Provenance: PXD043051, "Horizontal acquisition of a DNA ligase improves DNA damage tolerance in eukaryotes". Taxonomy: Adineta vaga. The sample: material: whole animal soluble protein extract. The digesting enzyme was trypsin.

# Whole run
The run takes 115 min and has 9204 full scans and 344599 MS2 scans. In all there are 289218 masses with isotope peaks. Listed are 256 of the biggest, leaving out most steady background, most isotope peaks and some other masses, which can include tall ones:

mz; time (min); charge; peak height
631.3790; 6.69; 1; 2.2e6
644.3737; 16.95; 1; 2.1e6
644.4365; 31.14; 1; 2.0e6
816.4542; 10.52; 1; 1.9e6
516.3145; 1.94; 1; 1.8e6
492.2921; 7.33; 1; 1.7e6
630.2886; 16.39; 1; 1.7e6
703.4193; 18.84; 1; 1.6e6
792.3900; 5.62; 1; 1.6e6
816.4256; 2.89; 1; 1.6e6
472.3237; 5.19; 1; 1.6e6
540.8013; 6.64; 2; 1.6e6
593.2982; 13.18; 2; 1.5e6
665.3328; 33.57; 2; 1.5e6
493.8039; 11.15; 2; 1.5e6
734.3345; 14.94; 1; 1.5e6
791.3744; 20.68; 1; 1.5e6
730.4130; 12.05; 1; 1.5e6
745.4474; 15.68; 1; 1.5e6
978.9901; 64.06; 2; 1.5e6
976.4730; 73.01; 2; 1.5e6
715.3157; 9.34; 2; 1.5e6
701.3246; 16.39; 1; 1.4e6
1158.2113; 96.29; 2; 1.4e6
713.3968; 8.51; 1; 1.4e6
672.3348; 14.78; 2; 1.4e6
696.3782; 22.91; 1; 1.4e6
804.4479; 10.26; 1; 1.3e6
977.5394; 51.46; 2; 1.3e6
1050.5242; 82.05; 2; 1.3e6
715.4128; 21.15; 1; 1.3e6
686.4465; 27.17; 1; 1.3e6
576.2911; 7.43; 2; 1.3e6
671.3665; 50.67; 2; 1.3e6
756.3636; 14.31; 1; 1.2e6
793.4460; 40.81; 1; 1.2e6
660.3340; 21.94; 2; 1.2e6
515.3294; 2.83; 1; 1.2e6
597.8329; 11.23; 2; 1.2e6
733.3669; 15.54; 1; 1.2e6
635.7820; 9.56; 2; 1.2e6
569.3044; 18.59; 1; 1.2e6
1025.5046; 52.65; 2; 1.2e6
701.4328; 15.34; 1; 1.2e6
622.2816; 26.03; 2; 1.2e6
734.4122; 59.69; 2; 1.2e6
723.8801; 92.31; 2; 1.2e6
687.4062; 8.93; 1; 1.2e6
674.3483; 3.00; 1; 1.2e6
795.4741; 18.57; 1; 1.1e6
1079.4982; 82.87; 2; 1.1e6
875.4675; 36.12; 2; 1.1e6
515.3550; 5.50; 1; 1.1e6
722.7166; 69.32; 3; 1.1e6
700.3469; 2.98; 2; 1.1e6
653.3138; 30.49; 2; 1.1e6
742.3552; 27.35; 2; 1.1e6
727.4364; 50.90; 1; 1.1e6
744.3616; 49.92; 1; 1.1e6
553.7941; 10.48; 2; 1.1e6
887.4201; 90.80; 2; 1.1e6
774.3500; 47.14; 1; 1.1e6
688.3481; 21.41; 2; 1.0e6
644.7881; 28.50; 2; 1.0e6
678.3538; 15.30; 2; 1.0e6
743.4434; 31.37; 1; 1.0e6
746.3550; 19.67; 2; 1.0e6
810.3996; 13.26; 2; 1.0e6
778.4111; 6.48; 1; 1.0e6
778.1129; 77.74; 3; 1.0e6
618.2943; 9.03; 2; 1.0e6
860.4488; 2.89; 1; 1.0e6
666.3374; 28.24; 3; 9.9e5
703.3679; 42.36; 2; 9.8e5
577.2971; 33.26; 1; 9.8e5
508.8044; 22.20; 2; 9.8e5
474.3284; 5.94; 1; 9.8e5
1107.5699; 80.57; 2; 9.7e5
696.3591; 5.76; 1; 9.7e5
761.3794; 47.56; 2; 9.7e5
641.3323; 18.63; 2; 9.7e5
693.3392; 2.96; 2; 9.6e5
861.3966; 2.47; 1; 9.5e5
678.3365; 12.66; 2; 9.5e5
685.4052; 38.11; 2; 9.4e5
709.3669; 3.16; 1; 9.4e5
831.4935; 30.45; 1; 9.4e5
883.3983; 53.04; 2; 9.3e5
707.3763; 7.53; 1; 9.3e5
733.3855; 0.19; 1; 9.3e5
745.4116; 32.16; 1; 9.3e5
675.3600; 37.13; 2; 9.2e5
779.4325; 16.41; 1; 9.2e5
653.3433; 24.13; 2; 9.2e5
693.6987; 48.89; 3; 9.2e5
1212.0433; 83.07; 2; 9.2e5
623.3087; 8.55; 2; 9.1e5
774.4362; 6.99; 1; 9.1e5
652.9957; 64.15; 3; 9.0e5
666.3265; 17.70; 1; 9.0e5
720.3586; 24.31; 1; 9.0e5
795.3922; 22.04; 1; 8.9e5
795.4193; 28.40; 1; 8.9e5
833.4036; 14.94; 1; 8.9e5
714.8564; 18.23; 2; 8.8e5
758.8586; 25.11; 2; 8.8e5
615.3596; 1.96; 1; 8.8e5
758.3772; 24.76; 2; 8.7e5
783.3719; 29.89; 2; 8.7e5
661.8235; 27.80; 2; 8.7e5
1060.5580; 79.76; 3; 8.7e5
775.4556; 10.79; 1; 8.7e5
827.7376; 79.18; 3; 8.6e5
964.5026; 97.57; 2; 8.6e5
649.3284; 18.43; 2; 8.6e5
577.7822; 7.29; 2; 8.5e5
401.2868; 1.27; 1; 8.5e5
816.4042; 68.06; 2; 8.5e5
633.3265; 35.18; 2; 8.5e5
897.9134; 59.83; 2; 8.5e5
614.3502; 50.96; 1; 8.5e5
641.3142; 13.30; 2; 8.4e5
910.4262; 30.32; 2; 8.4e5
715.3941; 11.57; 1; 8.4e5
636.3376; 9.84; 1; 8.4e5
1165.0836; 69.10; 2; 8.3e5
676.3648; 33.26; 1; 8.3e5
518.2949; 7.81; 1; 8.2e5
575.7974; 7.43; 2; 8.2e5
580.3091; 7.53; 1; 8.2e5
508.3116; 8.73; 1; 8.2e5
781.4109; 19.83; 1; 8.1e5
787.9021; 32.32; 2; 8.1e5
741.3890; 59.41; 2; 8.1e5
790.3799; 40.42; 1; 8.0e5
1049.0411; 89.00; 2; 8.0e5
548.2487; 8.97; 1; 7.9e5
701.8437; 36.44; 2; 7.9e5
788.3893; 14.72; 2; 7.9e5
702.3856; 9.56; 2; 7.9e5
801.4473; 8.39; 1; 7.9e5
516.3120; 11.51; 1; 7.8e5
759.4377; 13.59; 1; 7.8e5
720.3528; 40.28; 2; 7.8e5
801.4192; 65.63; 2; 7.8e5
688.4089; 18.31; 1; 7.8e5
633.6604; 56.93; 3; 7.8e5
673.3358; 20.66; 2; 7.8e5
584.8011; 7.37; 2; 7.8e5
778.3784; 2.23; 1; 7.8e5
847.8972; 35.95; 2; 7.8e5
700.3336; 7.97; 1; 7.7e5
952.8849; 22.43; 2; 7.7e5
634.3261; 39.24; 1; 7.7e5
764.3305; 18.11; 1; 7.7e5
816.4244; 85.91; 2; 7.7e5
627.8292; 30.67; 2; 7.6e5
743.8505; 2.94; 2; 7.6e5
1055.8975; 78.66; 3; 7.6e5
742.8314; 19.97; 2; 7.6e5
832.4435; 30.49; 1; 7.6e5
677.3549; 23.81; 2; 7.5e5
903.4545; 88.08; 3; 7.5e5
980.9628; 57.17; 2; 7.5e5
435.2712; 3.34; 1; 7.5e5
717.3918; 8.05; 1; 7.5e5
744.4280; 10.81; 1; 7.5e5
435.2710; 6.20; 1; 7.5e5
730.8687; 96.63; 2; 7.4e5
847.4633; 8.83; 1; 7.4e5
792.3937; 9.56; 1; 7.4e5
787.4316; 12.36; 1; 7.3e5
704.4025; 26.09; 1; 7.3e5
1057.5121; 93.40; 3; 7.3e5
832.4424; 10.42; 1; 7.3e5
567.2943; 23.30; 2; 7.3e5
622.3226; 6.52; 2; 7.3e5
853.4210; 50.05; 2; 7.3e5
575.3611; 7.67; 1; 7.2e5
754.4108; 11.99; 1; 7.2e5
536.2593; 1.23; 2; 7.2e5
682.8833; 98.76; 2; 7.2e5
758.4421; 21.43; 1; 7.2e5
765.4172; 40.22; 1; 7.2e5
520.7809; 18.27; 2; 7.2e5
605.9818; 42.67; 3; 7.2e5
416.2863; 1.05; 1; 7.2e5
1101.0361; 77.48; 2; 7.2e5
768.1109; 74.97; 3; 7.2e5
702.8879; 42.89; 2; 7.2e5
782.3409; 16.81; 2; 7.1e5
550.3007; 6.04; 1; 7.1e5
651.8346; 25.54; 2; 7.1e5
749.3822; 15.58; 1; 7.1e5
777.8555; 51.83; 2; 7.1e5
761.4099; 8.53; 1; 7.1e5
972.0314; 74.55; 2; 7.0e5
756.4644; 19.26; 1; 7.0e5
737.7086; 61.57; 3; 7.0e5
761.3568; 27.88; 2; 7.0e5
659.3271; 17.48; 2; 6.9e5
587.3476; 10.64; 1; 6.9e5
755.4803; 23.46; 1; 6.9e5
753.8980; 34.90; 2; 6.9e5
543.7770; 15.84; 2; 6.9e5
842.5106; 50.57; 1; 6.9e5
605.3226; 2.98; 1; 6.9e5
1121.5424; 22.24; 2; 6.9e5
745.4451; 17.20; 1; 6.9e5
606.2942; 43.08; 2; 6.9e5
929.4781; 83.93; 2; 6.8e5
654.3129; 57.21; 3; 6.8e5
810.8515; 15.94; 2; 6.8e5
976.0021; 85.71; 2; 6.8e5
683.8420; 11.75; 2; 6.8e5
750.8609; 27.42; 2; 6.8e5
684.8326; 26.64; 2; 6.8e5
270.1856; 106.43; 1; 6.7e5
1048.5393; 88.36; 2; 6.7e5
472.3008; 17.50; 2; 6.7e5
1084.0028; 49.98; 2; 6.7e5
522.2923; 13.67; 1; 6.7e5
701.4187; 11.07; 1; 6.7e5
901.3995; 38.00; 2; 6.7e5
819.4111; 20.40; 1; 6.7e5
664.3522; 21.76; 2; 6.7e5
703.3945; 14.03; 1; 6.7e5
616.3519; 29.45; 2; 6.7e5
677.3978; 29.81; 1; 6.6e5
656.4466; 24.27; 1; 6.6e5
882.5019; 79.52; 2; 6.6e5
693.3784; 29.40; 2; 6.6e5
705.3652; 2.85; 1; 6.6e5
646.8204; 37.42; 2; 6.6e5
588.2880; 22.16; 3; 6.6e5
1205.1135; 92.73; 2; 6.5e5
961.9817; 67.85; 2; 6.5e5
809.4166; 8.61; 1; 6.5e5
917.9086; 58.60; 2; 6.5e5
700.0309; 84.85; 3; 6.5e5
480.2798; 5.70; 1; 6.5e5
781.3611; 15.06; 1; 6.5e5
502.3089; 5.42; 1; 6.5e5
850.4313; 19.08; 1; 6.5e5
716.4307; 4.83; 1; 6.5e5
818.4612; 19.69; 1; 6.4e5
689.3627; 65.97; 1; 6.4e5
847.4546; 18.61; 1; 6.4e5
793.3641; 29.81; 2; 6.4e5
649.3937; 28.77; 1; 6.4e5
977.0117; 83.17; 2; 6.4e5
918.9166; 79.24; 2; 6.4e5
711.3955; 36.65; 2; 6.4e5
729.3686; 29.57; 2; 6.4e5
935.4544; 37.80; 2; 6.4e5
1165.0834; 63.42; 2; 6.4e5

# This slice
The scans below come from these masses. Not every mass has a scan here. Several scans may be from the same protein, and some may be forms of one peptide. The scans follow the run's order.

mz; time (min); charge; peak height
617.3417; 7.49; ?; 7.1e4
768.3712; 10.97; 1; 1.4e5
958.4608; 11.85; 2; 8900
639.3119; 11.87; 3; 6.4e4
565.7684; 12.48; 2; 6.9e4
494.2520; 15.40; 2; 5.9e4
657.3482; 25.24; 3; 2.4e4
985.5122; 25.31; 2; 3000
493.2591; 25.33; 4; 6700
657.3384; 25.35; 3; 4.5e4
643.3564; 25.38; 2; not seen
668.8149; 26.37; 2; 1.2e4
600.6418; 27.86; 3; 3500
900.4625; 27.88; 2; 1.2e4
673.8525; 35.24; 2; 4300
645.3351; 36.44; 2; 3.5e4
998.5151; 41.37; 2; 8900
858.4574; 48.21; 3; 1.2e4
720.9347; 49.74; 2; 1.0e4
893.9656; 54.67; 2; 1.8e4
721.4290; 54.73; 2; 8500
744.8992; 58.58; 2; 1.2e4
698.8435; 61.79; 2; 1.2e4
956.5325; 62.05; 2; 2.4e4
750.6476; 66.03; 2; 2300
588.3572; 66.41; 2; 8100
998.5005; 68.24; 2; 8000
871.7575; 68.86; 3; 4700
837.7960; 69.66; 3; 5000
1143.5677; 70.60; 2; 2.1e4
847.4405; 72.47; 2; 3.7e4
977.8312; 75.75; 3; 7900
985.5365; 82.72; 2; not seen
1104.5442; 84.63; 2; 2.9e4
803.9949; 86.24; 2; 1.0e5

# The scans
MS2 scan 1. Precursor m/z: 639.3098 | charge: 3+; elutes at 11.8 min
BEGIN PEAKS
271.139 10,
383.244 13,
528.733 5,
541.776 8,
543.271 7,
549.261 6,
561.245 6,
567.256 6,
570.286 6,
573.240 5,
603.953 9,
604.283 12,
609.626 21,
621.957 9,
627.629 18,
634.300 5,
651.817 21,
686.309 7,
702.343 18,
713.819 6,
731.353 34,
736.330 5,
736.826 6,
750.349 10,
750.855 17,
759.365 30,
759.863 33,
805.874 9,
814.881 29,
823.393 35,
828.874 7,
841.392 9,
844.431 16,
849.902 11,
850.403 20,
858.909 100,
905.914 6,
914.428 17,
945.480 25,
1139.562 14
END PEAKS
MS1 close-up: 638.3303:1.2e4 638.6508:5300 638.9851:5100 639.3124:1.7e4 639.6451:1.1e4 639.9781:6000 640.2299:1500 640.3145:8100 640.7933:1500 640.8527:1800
Shortlist: {"AQAQNTYGHTISTC(cam)HVK": "99%"}
Annotation:
y3 +HVK 383.244
y4 +C(cam) 543.271
y6 +ST 731.353
y7 +I 844.431
y8 +T 945.480
y9²⁺ +H 541.776
y10 +G 1139.562
y10²⁺ 570.286
y11²⁺ +Y 651.817
y12²⁺ +T 702.343
y13²⁺ +N 759.365
y14²⁺ +Q 823.393
y14³⁺ 549.261
y15²⁺ +A 858.909
b3 +AQA 271.139
y13-H2O²⁺ 750.349
y13-NH3²⁺ 750.855
y14-NH3²⁺ 814.881
y15-H2O²⁺ 849.902
y15-NH3²⁺ 850.403
y16-NH3²⁺ 914.428
y13²⁺+i 759.863

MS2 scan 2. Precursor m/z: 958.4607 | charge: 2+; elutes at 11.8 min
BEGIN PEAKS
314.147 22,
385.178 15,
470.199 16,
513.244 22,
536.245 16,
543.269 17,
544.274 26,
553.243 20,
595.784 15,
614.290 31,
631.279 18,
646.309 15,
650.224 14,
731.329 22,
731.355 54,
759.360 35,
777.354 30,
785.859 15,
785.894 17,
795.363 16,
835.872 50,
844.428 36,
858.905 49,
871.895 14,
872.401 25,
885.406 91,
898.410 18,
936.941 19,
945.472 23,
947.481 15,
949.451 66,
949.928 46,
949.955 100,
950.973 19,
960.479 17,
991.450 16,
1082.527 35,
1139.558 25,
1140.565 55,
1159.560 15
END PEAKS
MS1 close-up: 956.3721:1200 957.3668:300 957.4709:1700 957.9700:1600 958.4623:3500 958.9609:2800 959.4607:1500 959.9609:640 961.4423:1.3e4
The same neutral mass as scan 1, at another charge and at about the same time. Shared peaks include that scan's y4, y6, y7, y8, y10, y13²⁺ and y15²⁺.
Shortlist: {"AQAQNTYGHTISTC(cam)HVK": "99%"}
Annotation:
y4 543.269
y6 +ST 731.355
y7 +I 844.428
y8 +T 945.472
y9 +H 1082.527
y10 +G 1139.558
y13²⁺ +NTY 759.360
y15²⁺ +AQ 858.905
b5 513.244
b6 +T 614.290
b7 +Y 777.354
b15²⁺ 835.872
b16²⁺ +V 885.406
p-H2O²⁺ 949.451
p-NH3²⁺ 949.955
int AQN 314.147

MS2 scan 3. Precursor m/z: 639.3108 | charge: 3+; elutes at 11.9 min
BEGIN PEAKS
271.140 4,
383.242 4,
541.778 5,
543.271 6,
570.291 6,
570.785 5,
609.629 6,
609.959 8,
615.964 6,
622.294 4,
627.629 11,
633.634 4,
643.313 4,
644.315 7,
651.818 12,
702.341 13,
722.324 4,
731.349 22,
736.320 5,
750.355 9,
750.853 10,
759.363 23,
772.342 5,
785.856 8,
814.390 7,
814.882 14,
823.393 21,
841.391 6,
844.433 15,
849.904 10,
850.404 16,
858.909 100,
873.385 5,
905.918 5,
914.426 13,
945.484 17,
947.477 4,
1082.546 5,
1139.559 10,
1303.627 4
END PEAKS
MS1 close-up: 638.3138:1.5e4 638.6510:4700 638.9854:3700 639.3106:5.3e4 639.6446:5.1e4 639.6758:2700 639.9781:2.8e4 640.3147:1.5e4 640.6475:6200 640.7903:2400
The same precursor as scan 1 and at about the same time. Recurring here: scan 1's y9²⁺, y10, y10²⁺, y11²⁺, y12²⁺, y13²⁺, y14²⁺ and y15²⁺.
Shortlist: {"AQAQNTYGHTISTC(cam)HVK": "99%"}
Annotation:
y3 +HVK 383.242
y4 +C(cam) 543.271
y5 +T 644.315
y6 +S 731.349
y7 +I 844.433
y8 +T 945.484
y9 +H 1082.546
y9²⁺ 541.778
y10 +G 1139.559
y10²⁺ 570.291
y11²⁺ +Y 651.818
y12²⁺ +T 702.341
y13²⁺ +N 759.363
y14²⁺ +Q 823.393
y15²⁺ +A 858.909
b3 +AQA 271.140
y11-NH3²⁺ 643.313
y13-H2O²⁺ 750.355
y13-NH3²⁺ 750.853
y14-H2O²⁺ 814.390
y14-NH3²⁺ 814.882
y15-H2O²⁺ 849.904
y15-NH3²⁺ 850.404
y16-NH3²⁺ 914.426
p-NH3³⁺ 633.634

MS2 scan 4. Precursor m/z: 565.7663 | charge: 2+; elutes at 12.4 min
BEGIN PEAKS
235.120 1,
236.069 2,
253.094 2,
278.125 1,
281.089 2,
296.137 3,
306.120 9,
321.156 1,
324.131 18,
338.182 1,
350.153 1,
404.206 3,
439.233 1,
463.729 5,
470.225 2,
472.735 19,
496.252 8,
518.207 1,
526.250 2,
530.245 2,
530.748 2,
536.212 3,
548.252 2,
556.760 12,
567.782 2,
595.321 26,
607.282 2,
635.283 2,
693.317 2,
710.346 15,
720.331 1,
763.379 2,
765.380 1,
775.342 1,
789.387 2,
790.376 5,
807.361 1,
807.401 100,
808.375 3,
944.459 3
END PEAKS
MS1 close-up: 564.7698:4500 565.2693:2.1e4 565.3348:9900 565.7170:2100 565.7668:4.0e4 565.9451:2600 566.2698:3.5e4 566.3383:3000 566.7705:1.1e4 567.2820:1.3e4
Shortlist: {"ADHPDVGTYR": "99%"}
Annotation:
y2 +YR 338.182
y3 +T 439.233
y4 +G 496.252
y5 +V 595.321
y6 +D 710.346
y7 +P 807.401
y7²⁺ 404.206
y8 +H 944.459
y8²⁺ 472.735
y9²⁺ +D 530.245
b3 +ADH 324.131
b5 +PD 536.212
b6 +V 635.283
y2-NH3 321.156
y6-NH3 693.317
y7-H2O 789.387
y7-NH3 790.376
y8-H2O²⁺ 463.729
b3-H2O 306.120
b8-H2O 775.342
a3 296.137
a6 607.282
p-H2O²⁺ 556.760
int HP 235.120
int DH 253.094
int PDVGT 470.225
y9²⁺+i 530.748

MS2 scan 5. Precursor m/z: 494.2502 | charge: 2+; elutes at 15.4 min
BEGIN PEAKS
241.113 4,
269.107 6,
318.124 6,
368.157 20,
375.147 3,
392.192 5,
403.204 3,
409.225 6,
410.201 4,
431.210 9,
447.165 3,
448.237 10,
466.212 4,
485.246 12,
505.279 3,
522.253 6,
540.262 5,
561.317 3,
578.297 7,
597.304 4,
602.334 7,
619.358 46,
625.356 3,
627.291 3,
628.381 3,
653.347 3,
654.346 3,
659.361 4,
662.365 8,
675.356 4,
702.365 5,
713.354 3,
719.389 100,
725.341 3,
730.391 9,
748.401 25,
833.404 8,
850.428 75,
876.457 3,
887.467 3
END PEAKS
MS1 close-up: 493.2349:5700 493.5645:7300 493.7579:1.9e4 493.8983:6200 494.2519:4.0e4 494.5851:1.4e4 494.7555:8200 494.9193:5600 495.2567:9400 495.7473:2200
Shortlist: {"HMGTIIC(cam)R": "99%"}
Annotation:
y3 +IC(cam)R 448.237
y4 +I 561.317
y5 +T 662.365
y6 +G 719.389
y7 +M 850.428
b2 +HM 269.107
b5 +GTI 540.262
b6 +I 653.347
y2-NH3 318.124
y3-NH3 431.210
y6-NH3 702.365
y7-NH3 833.404
b5-H2O 522.253
a2 241.113
p-H2O²⁺ 485.246
int MGTI 403.204

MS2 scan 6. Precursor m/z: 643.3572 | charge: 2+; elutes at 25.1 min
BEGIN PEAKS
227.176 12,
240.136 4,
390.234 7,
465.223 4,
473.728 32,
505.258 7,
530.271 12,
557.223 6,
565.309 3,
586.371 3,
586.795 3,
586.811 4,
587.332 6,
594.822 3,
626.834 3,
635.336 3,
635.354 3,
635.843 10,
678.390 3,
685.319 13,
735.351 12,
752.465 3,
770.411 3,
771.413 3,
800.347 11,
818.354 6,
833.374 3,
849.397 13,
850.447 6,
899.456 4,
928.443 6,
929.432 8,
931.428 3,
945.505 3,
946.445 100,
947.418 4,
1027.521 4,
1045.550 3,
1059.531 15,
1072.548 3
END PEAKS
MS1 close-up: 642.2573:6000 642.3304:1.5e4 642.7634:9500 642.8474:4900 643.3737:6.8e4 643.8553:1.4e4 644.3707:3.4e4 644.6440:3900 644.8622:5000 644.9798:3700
Shortlist: {"LIIPNTEDKDK": "99%"}
Annotation:
y3 +KDK 390.234
y4 +D 505.258
y6 +TE 735.351
y7 +N 849.397
y8 +P 946.445
y8²⁺ 473.728
y9 +I 1059.531
y9²⁺ 530.271
y10²⁺ +I 586.811
b2 +LI 227.176
y8-H2O 928.443
y8-NH3 929.432
int PNTED 557.223
int PNTEDK 685.319

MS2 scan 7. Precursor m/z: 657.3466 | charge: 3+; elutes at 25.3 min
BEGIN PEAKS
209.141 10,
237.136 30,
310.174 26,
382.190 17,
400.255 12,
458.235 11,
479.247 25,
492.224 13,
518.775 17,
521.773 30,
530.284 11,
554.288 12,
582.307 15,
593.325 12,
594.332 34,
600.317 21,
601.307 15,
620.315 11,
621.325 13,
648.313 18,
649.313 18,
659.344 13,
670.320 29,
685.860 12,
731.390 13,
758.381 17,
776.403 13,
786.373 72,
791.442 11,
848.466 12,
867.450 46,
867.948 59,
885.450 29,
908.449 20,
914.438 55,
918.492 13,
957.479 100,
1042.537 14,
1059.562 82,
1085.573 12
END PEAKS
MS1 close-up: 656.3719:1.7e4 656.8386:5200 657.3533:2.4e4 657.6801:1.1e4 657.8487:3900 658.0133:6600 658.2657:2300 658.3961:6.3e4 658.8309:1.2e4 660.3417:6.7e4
Shortlist: {"HVYTVGEVKPEHQGVYK": "99%"}
Annotation:
y2 +YK 310.174
y5 +QGV 594.332
y6 +H 731.390
y8 +PE 957.479
y8²⁺ 479.247
y9 +K 1085.573
y12²⁺ +GEV 685.860
y15²⁺ +YTV 867.450
b2 +HV 237.136
b5 +YTV 600.317
b7 +GE 786.373
b8 +V 885.450
b11²⁺ +KPE 620.315
b3-H2O 382.190
b5-H2O 582.307
a2 209.141
a7 758.381
int PEHQ 492.224
int PEHQGV 648.313
y15²⁺+i 867.948

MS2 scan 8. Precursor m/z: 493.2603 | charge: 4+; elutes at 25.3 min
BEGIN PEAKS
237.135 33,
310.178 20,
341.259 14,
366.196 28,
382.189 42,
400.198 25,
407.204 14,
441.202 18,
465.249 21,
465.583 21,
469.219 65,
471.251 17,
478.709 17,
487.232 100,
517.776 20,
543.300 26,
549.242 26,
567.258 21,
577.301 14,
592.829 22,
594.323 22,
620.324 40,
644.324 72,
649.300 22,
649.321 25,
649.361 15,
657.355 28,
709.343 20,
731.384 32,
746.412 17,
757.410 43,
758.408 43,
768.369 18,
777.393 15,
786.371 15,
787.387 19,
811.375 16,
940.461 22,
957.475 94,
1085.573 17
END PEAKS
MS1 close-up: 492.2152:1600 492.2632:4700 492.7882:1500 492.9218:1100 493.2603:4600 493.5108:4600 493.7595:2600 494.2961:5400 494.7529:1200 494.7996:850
The same neutral mass as scan 7, in a different charge state and at about the same time. Recurring here: that scan's b2, b7, b11²⁺, y2, y5, y6, y8 and y9.
Shortlist: {"HVYTVGEVKPEHQGVYK": "99%"}
Annotation:
y2 +YK 310.178
y5 +QGV 594.323
y6 +H 731.384
y6²⁺ 366.196
y8 +PE 957.475
y9 +K 1085.573
y9²⁺ 543.300
y10²⁺ +V 592.829
y11²⁺ +E 657.355
b2 +HV 237.135
b3 +Y 400.198
b7 786.371
b11²⁺ 620.324
y5-NH3 577.301
y8-NH3 940.461
y14-NH3²⁺ 777.393
b3-H2O 382.189
b7-H2O 768.369
int PEHQG 549.242

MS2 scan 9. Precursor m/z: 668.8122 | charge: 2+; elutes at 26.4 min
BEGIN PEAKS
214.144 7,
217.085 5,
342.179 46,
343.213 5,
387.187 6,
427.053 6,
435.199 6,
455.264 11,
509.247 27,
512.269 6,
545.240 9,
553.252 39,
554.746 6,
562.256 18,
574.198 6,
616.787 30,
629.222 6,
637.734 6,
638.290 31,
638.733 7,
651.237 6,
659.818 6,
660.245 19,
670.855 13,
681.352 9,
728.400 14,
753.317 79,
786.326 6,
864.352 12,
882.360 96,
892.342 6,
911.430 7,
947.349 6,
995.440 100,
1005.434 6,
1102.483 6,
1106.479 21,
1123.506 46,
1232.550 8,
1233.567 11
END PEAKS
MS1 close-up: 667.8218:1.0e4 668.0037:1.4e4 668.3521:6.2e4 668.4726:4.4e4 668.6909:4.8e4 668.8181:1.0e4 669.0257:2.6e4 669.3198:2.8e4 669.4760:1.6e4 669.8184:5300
Shortlist: {"NVQIEDEGNYR": "99%"}
Annotation:
y4 509.247
y5 +E 638.290
y6 +D 753.317
y7 +E 882.360
y8 +I 995.440
y9 +Q 1123.506
y9²⁺ 562.256
b3 +NVQ 342.179
b4 +I 455.264
y3-NH3 435.199
y7-H2O 864.352
y9-NH3 1106.479
y9-H2O²⁺ 553.252

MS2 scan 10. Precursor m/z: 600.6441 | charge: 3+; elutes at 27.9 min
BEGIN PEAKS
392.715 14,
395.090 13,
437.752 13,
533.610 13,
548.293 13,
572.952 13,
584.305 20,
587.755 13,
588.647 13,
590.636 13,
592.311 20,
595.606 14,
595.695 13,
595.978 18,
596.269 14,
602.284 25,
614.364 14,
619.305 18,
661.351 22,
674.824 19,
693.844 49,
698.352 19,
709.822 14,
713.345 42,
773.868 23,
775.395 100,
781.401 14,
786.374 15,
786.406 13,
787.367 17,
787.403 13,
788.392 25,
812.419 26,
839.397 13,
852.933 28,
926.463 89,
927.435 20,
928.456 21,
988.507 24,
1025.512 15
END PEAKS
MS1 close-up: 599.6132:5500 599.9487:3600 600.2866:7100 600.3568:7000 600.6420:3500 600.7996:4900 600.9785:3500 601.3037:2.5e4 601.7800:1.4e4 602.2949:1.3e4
Shortlist: {"VEGKPSDVNVNINESAK": "90%"}
Annotation:
y6 661.351
y7 +N 775.395
y9 +NV 988.507
y13²⁺ 693.844
y15²⁺ +GK 786.406
b7 713.345
b8 +V 812.419
b9 +N 926.463
b10 +V 1025.512

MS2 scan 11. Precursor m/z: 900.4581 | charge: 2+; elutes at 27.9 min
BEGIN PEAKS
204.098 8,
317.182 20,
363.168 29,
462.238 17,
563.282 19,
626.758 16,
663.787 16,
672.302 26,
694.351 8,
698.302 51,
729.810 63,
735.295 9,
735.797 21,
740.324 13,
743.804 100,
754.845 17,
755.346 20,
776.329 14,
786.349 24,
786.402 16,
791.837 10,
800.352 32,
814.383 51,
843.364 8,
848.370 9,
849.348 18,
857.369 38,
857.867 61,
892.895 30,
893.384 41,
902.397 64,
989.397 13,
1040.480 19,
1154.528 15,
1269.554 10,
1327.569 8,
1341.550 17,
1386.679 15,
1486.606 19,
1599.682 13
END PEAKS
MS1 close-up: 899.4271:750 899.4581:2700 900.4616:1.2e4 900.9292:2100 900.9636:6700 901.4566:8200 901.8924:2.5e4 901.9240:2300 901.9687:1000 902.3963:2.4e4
Shortlist: {"VEGKPSDVNVNINESAK": "60%"}
Annotation:
y13 1386.679
y15²⁺ +GK 786.402

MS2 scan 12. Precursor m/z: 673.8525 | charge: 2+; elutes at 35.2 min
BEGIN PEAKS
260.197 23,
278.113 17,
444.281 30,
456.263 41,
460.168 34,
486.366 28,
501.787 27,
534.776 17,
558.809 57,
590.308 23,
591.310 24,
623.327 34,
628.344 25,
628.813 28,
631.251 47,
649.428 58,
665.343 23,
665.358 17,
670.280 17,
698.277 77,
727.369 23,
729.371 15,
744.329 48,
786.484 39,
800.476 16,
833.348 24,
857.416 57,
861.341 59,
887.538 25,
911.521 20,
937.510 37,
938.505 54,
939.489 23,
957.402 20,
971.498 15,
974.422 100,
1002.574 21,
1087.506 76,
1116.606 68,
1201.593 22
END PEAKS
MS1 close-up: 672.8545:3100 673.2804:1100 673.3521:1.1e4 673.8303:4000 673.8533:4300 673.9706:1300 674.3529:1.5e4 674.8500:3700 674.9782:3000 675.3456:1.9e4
Shortlist: {"TENDTHYLLIK": "99%"}
Annotation:
y2 +IK 260.197
y4 +LL 486.366
y5 +Y 649.428
y6 +H 786.484
y7 +T 887.538
y8 +D 1002.574
y8²⁺ 501.787
y9 +N 1116.606
y9²⁺ 558.809
y10²⁺ +E 623.327
b4 460.168
b6 +TH 698.277
b7 +Y 861.341
b8 +L 974.422
b9 +L 1087.506
b8-NH3 957.402
a6 670.280
a7 833.348
p-NH3²⁺ 665.343

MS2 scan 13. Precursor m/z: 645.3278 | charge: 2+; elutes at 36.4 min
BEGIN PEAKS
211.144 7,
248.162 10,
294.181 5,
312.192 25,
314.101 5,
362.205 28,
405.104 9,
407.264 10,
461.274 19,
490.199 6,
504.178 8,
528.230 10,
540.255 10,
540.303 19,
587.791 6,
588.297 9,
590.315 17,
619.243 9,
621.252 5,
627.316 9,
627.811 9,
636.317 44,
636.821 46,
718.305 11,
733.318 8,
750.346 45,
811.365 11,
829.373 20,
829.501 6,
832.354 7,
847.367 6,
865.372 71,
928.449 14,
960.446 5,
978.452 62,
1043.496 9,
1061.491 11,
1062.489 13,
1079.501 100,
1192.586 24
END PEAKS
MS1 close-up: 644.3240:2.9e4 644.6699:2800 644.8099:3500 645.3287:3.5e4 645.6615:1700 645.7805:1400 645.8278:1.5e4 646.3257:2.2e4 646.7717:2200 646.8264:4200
Shortlist: {"PITLDC(cam)EVNTK": "99%"}
Annotation:
y2 +TK 248.162
y3 +N 362.205
y4 +V 461.274
y5 +E 590.315
y6 +C(cam) 750.346
y7 +D 865.372
y8 +L 978.452
y9 +T 1079.501
y9²⁺ 540.255
y10 +I 1192.586
b2 +PI 211.144
b3 +T 312.192
b5 +LD 540.303
b7 +C(cam)E 829.373
b8 +V 928.449
y6-NH3 733.318
y7-H2O 847.367
y8-H2O 960.446
y9-H2O 1061.491
y9-NH3 1062.489
y10-H2O²⁺ 587.791
b3-H2O 294.181
b4-H2O 407.264
b7-H2O 811.365
p-H2O²⁺ 636.317
int TLDC(cam) 490.199
int DC(cam)EV 504.178
y10-H2O²⁺+i 588.297
p-H2O²⁺+i 636.821

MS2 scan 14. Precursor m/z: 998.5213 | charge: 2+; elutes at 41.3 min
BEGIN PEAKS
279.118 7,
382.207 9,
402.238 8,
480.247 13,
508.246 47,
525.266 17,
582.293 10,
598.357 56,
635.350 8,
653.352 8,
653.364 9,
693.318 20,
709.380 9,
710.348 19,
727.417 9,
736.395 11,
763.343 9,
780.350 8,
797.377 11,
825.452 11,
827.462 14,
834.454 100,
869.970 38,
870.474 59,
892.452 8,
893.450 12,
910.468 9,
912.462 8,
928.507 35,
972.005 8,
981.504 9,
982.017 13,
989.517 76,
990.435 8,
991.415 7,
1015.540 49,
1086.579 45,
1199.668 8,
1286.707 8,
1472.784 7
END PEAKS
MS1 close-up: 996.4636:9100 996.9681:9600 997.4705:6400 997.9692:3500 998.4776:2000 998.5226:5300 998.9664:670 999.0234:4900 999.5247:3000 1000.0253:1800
Shortlist: {"QVEQPKAAESTKPTEQPK": "35%", "QVEQPKAEASTKPTEQPK": "25%"}
The peaks leave doubt about the order of one residue pair.
Annotation for the leading candidate:
y7 827.462
y8 +T 928.507
y9 +S 1015.540
b5 582.293
b9 981.504
b8-H2O 834.454
p-H2O²⁺ 989.517

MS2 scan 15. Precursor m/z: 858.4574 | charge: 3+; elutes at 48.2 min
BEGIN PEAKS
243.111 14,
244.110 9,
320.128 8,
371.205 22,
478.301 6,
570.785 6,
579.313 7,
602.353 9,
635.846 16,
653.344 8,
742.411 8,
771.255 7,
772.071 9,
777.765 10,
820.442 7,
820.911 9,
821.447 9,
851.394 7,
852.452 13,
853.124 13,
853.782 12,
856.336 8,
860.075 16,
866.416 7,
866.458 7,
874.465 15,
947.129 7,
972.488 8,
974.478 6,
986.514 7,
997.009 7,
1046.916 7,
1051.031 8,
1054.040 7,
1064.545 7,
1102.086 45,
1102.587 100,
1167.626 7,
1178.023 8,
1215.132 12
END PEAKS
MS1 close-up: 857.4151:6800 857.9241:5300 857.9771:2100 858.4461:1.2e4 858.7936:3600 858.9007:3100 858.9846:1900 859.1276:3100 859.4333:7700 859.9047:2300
Shortlist: {"NQKPLSASPPHIQIETTEGEVIK(cam)": "20%", "NQKPLSASPPHIQIETTEGE(cam)VIK": "15%"}
Too few site-determining ions to place the modification firmly.
Annotation for the leading candidate:
y5 602.353
y15²⁺ 874.465
y18²⁺ +SAS 997.009
y20²⁺ +PL 1102.086
y22³⁺ +QK 820.442
b2 +NQ 243.111
b3 +K 371.205
b11²⁺ 579.313
b12²⁺ +I 635.846
b18²⁺ 986.514
b11-NH3²⁺ 570.785
p-H2O³⁺ 852.452
y20²⁺+i 1102.587

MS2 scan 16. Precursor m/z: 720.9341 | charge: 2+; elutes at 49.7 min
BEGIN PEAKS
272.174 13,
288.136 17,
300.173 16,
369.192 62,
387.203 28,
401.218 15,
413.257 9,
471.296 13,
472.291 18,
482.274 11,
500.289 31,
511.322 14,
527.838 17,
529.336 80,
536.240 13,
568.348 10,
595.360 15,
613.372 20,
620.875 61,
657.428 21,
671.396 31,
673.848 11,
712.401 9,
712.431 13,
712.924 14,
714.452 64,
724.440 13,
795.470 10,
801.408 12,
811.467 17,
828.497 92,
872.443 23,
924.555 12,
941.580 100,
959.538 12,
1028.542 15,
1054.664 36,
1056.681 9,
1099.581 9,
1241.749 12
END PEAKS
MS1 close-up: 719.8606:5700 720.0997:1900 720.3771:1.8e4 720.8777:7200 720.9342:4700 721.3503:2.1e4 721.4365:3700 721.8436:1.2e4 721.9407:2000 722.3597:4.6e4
Shortlist: {"VTWLLNGKPLTAK": "99%"}
Annotation:
y5 529.336
y6 +K 657.428
y7 +G 714.452
y8 +N 828.497
y9 +L 941.580
y9²⁺ 471.296
y10 +L 1054.664
y10²⁺ 527.838
y11²⁺ +W 620.875
y12²⁺ +T 671.396
b3 +VTW 387.203
b4 +L 500.289
b5 +L 613.372
y5-H2O 511.322
y8-NH3 811.467
y9-NH3 924.555
b3-H2O 369.192
b4-H2O 482.274
b5-H2O 595.360
a4 472.291
int WL-CO 272.174
int TW 288.136
int WL 300.173
int TWL 401.218
int WLL 413.257

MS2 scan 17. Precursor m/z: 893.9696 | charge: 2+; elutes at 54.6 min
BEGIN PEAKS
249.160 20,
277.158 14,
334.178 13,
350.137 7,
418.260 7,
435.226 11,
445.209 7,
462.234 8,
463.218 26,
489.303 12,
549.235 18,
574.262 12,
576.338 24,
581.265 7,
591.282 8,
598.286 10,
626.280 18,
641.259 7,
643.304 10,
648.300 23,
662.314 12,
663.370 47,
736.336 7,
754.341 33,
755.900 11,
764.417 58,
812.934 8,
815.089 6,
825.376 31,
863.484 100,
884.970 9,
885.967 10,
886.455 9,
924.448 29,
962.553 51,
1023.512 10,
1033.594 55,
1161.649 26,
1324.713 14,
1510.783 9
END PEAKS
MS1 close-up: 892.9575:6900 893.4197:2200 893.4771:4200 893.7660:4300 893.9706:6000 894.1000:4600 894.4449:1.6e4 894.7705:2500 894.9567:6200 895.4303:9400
Shortlist: {"YVGEYQAIVTSSAGTIK": "55%", "YVGEYQAVITSSAGTIK": "20%"}
The peaks leave doubt about the order of one residue pair.
Annotation for the leading candidate:
y5 489.303
y6 +S 576.338
y7 +S 663.370
y8 +T 764.417
y9 +V 863.484
b8 924.448
b9 +V 1023.512
p-H2O²⁺ 884.970
int GEY 350.137

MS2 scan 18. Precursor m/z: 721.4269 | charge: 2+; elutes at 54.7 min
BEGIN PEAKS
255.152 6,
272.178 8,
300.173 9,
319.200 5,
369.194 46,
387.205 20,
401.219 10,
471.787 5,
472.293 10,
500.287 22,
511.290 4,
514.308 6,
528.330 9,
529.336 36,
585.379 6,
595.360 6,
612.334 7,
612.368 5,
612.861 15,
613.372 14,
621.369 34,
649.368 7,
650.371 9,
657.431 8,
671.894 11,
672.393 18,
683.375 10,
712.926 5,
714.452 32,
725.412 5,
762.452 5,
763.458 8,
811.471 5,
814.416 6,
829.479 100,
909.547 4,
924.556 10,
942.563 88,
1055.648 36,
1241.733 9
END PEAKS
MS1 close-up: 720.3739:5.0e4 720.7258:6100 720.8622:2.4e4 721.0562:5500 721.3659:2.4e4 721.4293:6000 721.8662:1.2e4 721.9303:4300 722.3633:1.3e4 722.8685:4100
Against scan 16, this peptide measures about 0.99 Da heavier. The peaks in common include that scan's b3, b4, b5, y5, y6 and y7. Moved by the same mass, divided by the ion's charge: scan 16's y8 to 829.479, y9 to 942.563, y9²⁺ to 471.787, y10 to 1055.648, y10²⁺ to 528.330.
Shortlist: {"VTWLLN(deam)GKPLTAK": "99%"}
Annotation:
y3 +TAK 319.200
y5 +PL 529.336
y6 +K 657.431
y7 +G 714.452
y8 +N(deam) 829.479
y9 +L 942.563
y9²⁺ 471.787
y10 +L 1055.648
y10²⁺ 528.330
y11 +W 1241.733
y11²⁺ 621.369
y12²⁺ +T 671.894
b3 +VTW 387.205
b4 +L 500.287
b5 +L 613.372
b11²⁺ 612.861
y8-H2O 811.471
y9-H2O 924.556
y11-H2O²⁺ 612.368
b3-H2O 369.194
b5-H2O 595.360
a4 472.293
a5 585.379
int WL-CO 272.178
int WL 300.173
int TWL 401.219
int TWLL 514.308
y12²⁺+i 672.393

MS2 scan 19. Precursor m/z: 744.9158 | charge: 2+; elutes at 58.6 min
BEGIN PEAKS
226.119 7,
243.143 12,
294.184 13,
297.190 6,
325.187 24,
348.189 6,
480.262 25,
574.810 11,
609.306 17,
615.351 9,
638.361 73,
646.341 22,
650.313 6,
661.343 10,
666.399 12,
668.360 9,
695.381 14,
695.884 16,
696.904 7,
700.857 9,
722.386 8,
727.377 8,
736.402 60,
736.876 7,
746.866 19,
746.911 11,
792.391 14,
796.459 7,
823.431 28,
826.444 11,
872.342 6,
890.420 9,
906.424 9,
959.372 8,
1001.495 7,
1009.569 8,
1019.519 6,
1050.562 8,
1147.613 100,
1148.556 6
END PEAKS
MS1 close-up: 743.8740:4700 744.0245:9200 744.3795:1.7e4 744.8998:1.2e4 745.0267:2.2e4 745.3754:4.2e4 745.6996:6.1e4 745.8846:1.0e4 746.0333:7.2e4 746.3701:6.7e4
Shortlist: {"VNKPNITLEWFK": "99%"}
Annotation:
y2 +FK 294.184
y3 +W 480.262
y4 +E 609.306
y5 +L 722.386
y6 +T 823.431
y8 +NI 1050.562
y9 +P 1147.613
y10²⁺ +K 638.361
y11²⁺ +N 695.381
b6 666.399
b9 +TLE 1009.569
b3-NH3 325.187
p-NH3²⁺ 736.402
int PNITLE 668.360
y11²⁺+i 695.884

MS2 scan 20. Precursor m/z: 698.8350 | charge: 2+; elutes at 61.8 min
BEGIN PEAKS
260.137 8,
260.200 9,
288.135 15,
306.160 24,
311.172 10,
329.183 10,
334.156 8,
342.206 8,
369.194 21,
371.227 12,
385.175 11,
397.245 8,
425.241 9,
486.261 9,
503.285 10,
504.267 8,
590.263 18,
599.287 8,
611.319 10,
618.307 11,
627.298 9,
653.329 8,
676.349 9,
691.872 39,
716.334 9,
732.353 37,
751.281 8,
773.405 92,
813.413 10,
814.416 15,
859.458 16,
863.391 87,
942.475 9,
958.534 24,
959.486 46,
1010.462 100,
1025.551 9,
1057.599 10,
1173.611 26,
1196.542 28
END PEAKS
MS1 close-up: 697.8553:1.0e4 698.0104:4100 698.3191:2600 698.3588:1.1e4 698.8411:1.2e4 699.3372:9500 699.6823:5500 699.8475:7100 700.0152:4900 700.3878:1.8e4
Shortlist: {"VTWFMNDNELK": "99%"}
Annotation:
y2 +LK 260.200
y4 +NE 503.285
y5 +D 618.307
y6 +N 732.353
y7 +M 863.391
y8 +F 1010.462
y9 +W 1196.542
y3-H2O 371.227
y4-NH3 486.261
y9-NH3²⁺ 590.263
b3-H2O 369.194
int TW-CO 260.137
int TW 288.135
int WF-CO 306.160
int WF 334.156

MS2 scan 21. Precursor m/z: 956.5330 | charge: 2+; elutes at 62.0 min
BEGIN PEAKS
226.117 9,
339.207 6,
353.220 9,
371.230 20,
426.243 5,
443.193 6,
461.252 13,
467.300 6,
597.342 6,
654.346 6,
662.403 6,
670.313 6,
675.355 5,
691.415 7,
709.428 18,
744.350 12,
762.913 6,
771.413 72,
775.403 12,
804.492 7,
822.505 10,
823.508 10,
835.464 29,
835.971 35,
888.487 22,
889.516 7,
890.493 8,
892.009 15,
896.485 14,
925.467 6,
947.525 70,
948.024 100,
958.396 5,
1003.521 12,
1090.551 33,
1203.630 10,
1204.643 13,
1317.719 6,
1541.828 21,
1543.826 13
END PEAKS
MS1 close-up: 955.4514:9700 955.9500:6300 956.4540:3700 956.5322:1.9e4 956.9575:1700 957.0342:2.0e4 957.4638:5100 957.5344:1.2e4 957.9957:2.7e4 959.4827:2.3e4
Shortlist: {"EIKPQILSDVTN(deam)VNAIR selected as M+1": "30%", "EIKPQILSDVTNVN(deam)AIR selected as M+1": "25%"}
Annotation for the leading candidate:
b3 +EIK 371.230
b6 +PQI 709.428
b7 +L 822.505
y7-NH3 771.413
b3-H2O 353.220
b6-H2O 691.415
b7-H2O 804.492
p-NH3²⁺ 947.525
int IKPQ 467.300
int PQILSD 654.346
b7+i 823.508
p-NH3²⁺+i 948.024

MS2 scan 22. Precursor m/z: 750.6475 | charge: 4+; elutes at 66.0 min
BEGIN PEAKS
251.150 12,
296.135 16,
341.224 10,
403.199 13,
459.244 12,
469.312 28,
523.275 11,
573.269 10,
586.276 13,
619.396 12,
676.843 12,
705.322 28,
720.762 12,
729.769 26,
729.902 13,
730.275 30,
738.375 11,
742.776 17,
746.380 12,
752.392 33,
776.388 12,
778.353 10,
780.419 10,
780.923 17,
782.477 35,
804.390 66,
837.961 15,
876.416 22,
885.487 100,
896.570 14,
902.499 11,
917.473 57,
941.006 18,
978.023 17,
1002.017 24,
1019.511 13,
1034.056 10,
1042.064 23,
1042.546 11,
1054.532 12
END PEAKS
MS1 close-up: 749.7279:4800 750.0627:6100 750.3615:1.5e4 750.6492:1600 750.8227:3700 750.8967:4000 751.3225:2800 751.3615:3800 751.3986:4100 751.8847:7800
Shortlist: {"GFKD(me)ENVIQGQPITFQC(cam)QIEAIPKPK": "20%", "GFKDE(me)NVIQGQPITFQC(cam)QIEAIPKPK": "15%"}
Too few site-determining ions to place the modification firmly.
Annotation for the leading candidate:
y4 469.312
y7 +EAI 782.477
y12²⁺ 729.902
y13²⁺ +T 780.419
y15²⁺ +PI 885.487
y17²⁺ +GQ 978.023
y18²⁺ +Q 1042.064
b6 705.322
b7 +V 804.390
b8 +I 917.473
b8²⁺ 459.244
b9²⁺ +Q 523.275
y16-NH3²⁺ 941.006
b5-H2O 573.269
p-NH3⁴⁺ 746.380
y13²⁺+i 780.923

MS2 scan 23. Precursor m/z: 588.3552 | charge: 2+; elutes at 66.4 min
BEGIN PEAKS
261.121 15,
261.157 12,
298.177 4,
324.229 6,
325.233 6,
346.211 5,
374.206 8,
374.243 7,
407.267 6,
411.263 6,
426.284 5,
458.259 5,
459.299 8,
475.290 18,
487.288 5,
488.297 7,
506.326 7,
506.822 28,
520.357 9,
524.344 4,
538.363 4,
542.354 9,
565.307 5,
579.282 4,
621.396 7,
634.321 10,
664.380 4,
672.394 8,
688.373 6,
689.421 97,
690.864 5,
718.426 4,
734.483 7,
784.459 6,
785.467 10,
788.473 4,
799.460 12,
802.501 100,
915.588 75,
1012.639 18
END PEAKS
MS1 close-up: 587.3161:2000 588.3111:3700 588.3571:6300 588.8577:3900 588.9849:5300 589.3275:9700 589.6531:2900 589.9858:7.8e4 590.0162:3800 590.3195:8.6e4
Shortlist: {"YPLITLTINK": "99%"}
Annotation:
y2 +NK 261.157
y3 +I 374.243
y4 +T 475.290
y6 +TL 689.421
y7 +I 802.501
y8 +L 915.588
y9 +P 1012.639
y9²⁺ 506.822
b2 +YP 261.121
b3 +L 374.206
b4 +I 487.288
y4-NH3 458.259
y6-NH3 672.394
y7-NH3 785.467
b7-H2O 784.459
a3 346.211
a4 459.299
int PLI 324.229
int PLITL 538.363

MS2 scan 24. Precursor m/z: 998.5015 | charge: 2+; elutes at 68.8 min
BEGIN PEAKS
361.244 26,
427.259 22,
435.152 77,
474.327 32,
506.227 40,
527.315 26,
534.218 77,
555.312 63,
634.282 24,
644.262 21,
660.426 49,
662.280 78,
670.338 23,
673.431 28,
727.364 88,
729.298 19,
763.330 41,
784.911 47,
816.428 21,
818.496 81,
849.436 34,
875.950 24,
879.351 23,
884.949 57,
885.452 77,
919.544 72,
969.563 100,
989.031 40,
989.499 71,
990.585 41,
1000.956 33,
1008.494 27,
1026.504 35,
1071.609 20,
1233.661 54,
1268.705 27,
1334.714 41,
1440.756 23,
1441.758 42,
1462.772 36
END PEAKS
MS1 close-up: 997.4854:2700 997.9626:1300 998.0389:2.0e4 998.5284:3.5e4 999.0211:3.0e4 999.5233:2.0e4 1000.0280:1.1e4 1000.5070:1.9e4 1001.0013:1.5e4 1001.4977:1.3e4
Shortlist: {"DGFDVQTDQATGTSVLTIK": "99%"}
Annotation:
y3 +TIK 361.244
y4 +L 474.327
y6 +SV 660.426
y8 +GT 818.496
y9 +T 919.544
y10 +A 990.585
y12 +DQ 1233.661
y13 +T 1334.714
y14 +Q 1462.772
b4 435.152
b5 +V 534.218
b6 +Q 662.280
b7 +T 763.330
b6-H2O 644.262
a5 506.227
a6 634.282
p-H2O²⁺ 989.499

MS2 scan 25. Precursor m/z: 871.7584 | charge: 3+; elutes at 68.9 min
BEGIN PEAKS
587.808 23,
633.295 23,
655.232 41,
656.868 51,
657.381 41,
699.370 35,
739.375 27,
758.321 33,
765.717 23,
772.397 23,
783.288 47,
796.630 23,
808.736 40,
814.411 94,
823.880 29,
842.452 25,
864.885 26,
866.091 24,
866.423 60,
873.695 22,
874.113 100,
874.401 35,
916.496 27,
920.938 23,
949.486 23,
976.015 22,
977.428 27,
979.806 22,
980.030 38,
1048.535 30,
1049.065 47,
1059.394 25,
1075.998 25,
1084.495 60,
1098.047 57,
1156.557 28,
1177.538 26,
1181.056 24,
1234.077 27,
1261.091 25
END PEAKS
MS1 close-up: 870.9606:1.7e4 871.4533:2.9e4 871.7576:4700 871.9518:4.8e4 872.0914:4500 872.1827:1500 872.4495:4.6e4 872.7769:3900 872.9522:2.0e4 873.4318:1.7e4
Shortlist: {"GDESEHQFEIEGRPQVDITWLK": "90%"}
Annotation:
y11²⁺ 656.868
y14²⁺ +EIE 842.452
y16²⁺ +QF 980.030
y17²⁺ +H 1048.535
y20³⁺ +ESE 814.411
b6 655.232
b7 +Q 783.288
b9 +FE 1059.394
b17²⁺ 977.428
b19²⁺ +IT 1084.495
b20²⁺ +W 1177.538
b21²⁺ +L 1234.077
b19-NH3²⁺ 1075.998
p-NH3³⁺ 866.091
p-NH3³⁺+i 866.423

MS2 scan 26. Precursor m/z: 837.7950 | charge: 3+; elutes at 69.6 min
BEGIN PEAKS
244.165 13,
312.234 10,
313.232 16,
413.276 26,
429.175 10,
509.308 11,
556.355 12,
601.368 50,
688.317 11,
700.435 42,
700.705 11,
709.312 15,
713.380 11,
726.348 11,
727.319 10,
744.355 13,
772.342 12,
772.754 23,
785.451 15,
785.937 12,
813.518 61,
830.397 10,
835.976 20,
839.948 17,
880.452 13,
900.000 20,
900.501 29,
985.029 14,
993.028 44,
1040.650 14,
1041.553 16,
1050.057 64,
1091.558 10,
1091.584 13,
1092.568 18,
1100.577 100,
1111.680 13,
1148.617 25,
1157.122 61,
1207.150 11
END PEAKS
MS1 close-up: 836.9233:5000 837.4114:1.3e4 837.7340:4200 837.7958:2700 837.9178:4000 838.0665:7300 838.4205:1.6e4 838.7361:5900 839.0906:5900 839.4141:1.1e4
Shortlist: not identified

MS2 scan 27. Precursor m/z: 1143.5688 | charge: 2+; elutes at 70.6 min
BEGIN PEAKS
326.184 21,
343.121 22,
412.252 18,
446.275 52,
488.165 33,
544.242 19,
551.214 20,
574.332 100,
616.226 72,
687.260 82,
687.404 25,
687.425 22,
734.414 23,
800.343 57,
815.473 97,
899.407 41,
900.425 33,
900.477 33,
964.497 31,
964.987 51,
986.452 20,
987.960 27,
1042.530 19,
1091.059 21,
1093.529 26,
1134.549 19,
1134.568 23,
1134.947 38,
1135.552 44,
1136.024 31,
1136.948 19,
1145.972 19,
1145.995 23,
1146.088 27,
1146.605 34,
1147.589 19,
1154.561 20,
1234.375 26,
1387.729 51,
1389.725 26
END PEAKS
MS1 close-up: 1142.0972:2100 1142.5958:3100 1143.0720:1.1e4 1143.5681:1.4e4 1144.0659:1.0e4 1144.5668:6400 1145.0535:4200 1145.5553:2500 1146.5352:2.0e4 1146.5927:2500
Shortlist: {"DDEQQALISNDEIKIQTIGR": "90%"}
Annotation:
y4 446.275
y5 +Q 574.332
y6 +I 687.425
b4 488.165
b5 +Q 616.226
b6 +A 687.260
b7 +L 800.343
p-H2O²⁺ 1134.568

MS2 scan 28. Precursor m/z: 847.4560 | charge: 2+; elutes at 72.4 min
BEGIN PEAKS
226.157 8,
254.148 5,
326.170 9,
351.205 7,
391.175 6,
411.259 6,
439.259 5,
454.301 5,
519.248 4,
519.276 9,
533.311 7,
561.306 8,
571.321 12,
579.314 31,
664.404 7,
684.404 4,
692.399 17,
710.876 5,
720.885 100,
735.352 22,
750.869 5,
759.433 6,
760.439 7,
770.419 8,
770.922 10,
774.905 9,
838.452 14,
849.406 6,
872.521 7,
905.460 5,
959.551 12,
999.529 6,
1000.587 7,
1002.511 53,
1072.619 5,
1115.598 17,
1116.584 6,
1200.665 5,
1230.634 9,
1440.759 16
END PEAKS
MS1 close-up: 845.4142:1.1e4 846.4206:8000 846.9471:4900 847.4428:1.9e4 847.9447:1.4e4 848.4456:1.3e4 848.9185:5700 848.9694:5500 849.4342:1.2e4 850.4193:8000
Shortlist: {"EVTYEAQLSAFPIPK selected as M+1": "75%"}
Annotation:
y4 454.301
y7 +SAF 759.433
y8 +L 872.521
y9 +Q 1000.587
y11 +EA 1200.665
y7+i 760.439

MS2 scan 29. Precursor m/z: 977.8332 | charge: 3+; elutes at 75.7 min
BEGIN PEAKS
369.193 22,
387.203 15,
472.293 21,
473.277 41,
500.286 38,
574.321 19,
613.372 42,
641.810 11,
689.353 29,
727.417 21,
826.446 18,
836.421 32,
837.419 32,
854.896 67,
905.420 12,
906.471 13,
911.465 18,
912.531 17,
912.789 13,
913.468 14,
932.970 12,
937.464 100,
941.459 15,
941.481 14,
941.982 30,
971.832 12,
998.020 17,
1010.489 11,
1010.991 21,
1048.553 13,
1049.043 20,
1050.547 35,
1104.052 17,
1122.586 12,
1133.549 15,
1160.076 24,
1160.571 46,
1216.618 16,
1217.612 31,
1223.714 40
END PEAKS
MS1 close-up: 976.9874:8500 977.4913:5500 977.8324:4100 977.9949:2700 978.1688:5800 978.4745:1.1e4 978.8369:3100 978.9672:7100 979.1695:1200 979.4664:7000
Shortlist: {"VTWLLNGKPLAPNADC(cam)SITFDNATQK(cam)": "15%", "VTWLLNGKPLAPNADC(cam)SITFD(cam)NATQK": "10%", "VTWLLNGKPLAPNAD(cam)C(cam)SITFDNATQK": "10%"}
Too few site-determining ions to place the modification firmly.
Annotation for the leading candidate:
y16²⁺ 905.420
y18²⁺ +PL 1010.489
y21²⁺ +NGK 1160.076
y22²⁺ +L 1216.618
b3 +VTW 387.203
b4 +L 500.286
b5 +L 613.372
b6 +N 727.417
b8 +GK 912.531
b3-H2O 369.193
a4 472.293
p-H2O³⁺ 971.832
y18²⁺+i 1010.991
y21²⁺+i 1160.571

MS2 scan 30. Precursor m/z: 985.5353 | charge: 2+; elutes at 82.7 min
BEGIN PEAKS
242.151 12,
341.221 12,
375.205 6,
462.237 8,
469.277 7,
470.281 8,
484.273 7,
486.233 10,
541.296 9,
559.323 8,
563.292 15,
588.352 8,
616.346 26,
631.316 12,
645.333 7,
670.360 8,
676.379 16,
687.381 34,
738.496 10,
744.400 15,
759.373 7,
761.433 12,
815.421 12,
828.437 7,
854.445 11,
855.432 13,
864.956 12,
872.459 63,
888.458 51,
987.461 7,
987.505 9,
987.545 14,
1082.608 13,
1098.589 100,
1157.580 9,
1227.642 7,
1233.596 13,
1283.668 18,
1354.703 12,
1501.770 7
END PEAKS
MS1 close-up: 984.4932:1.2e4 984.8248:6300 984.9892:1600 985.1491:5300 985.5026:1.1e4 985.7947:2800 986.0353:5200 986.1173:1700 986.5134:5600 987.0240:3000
Shortlist: {"LQVQFAGQPLPDITWTR": "99%"}
Annotation:
y3 +WTR 462.237
y4 +T 563.292
y5 +I 676.379
y7 +PD 888.458
y9 +PL 1098.589
y11 +GQ 1283.668
y12 +A 1354.703
y13 +F 1501.770
y14²⁺ +Q 815.421
y15²⁺ +V 864.956
b2 +LQ 242.151
b3 +V 341.221
b4 +Q 469.277
b5 +F 616.346
b6 +A 687.381
b7 +G 744.400
b8 +Q 872.459
b10 +PL 1082.608
y9-NH3²⁺ 541.296
b6-NH3 670.360
b8-H2O 854.445
b8-NH3 855.432
a5 588.352
int VQF 375.205

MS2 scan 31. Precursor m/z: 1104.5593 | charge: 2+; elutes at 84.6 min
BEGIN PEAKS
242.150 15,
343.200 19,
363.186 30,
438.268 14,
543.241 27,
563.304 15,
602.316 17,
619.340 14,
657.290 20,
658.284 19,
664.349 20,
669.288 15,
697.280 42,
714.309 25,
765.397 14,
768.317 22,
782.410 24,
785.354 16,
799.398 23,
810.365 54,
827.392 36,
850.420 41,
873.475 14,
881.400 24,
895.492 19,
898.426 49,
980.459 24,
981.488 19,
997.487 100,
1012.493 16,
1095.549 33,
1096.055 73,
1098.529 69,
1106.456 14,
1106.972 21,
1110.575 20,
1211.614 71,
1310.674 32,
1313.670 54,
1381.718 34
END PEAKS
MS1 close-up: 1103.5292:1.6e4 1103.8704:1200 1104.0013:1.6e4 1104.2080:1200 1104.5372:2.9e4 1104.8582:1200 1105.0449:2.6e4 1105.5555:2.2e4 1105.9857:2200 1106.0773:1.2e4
Shortlist: {"IANDENGLAALVFDSTTLTDK": "90%"}
Annotation:
y3 +TDK 363.186
y7 765.397
y12 1310.674
y13 +A 1381.718
y19²⁺ 1012.493
b5 543.241
b6 +N 657.290
b7 +G 714.309
b8 +L 827.392
b9 +A 898.426
b7-NH3 697.280
b8-NH3 810.365
b9-NH3 881.400
a8 799.398
p-H2O²⁺ 1095.549
int GLA 242.150
p-H2O²⁺+i 1096.055

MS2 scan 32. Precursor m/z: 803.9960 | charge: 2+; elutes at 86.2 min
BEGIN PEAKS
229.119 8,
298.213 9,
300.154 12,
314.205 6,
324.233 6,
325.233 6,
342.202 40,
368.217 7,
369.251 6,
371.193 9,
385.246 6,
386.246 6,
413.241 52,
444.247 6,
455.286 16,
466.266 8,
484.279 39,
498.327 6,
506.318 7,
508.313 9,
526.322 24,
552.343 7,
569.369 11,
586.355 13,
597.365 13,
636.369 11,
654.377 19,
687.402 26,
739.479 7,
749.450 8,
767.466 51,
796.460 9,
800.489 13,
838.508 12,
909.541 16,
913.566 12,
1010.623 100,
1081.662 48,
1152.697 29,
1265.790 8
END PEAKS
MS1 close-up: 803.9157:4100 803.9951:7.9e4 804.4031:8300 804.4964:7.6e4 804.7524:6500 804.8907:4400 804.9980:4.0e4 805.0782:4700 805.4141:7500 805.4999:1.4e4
Shortlist: {"LDILAAPLITTQLPK": "99%"}
Annotation:
y5 586.355
y6 +T 687.402
y7 +I 800.489
y8 +L 913.566
y9 +P 1010.623
y10 +A 1081.662
y11 +A 1152.697
y12 +L 1265.790
b2 +LD 229.119
b3 +I 342.202
b4 +L 455.286
b5 +A 526.322
b6 +A 597.365
b5-H2O 508.313
a3 314.205
a5 498.327
int ILA 298.213
int ILAA 369.251
int DILA 413.241
int ITTQ 444.247
int PLITTQ 654.377

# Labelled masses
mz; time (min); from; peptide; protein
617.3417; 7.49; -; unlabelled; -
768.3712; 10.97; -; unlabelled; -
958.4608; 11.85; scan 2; AQAQNTYGHTISTC(cam)HVK; Uncharacterized protein (A0A814VI71)
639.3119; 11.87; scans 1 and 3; AQAQNTYGHTISTC(cam)HVK; Uncharacterized protein (A0A814VI71)
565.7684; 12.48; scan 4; ADHPDVGTYR; Uncharacterized protein (A0A814VI71)
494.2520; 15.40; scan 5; HMGTIIC(cam)R; a variant or close relative of Uncharacterized protein (A0A814VI71)
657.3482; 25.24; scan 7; HVYTVGEVKPEHQGVYK; a variant or close relative of Uncharacterized protein (A0A814VI71)
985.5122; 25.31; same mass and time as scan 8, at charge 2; HVYTVGEVKPEHQGVYK; a variant or close relative of Uncharacterized protein (A0A814VI71)
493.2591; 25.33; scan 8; HVYTVGEVKPEHQGVYK; a variant or close relative of Uncharacterized protein (A0A814VI71)
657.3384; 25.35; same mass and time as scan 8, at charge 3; HVYTVGEVKPEHQGVYK; a variant or close relative of Uncharacterized protein (A0A814VI71)
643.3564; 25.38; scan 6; LIIPNTEDKDK; Uncharacterized protein (A0A814VI71)
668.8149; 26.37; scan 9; NVQIEDEGNYR; Uncharacterized protein (A0A814VI71)
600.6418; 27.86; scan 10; VEGKPSDVNVNINESAK; Uncharacterized protein (A0A814VI71)
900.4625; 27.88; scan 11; VEGKPSDVNVNINESAK (uncertain); Uncharacterized protein (A0A814VI71), if the peptide is right
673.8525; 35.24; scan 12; TENDTHYLLIK; Uncharacterized protein (A0A814VI71)
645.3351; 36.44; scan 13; PITLDC(cam)EVNTK; Uncharacterized protein (A0A814VI71)
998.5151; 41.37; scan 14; QVEQPKAAESTKPTEQPK (only a guess); Uncharacterized protein (A0A814VI71), if the peptide is right
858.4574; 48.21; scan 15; NQKPLSASPPHIQIETTEGEVIK(cam) (only a guess); Uncharacterized protein (A0A814VI71), if the peptide is right
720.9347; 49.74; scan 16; VTWLLNGKPLTAK; Uncharacterized protein (A0A814VI71)
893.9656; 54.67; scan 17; YVGEYQAIVTSSAGTIK (uncertain); -
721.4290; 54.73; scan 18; VTWLLN(deam)GKPLTAK; Uncharacterized protein (A0A814VI71)
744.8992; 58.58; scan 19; VNKPNITLEWFK; Uncharacterized protein (A0A814VI71)
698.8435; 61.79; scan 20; VTWFMNDNELK; a variant or close relative of Uncharacterized protein (A0A814VI71)
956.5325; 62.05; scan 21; EIKPQILSDVTN(deam)VNAIR selected as M+1 (only a guess); Uncharacterized protein (A0A814VI71), if the peptide is right
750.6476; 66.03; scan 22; GFKD(me)ENVIQGQPITFQC(cam)QIEAIPKPK (only a guess); Uncharacterized protein (A0A814VI71), if the peptide is right
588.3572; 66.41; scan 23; YPLITLTINK; Uncharacterized protein (A0A814VI71)
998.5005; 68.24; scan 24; DGFDVQTDQATGTSVLTIK; Uncharacterized protein (A0A814VI71)
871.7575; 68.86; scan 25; GDESEHQFEIEGRPQVDITWLK; Uncharacterized protein (A0A814VI71)
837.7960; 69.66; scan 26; unlabelled; -
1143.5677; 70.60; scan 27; DDEQQALISNDEIKIQTIGR; a variant or close relative of Uncharacterized protein (A0A814VI71)
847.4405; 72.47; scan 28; EVTYEAQLSAFPIPK selected as M+1 (uncertain); Uncharacterized protein (A0A814VI71), if the peptide is right
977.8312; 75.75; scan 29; VTWLLNGKPLAPNADC(cam)SITFDNATQK(cam) (only a guess); Uncharacterized protein (A0A814VI71), if the peptide is right
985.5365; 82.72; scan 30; LQVQFAGQPLPDITWTR; Uncharacterized protein (A0A814VI71)
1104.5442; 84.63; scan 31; IANDENGLAALVFDSTTLTDK; Uncharacterized protein (A0A814VI71)
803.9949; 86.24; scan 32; LDILAAPLITTQLPK; Uncharacterized protein (A0A814VI71)

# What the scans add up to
- Scans 1, 2, 3, 4, 5, 6, 7, 8, 9, 10, 12, 13, 16, 18, 19, 20, 23, 24, 25, 27, 30, 31 and 32: 19 peptides of Uncharacterized protein (IZO911_LOCUS27891, A0A814VI71, Adineta steineri) or of its close relatives. Scans 11, 14, 15, 21, 22, 28 and 29 may belong here too.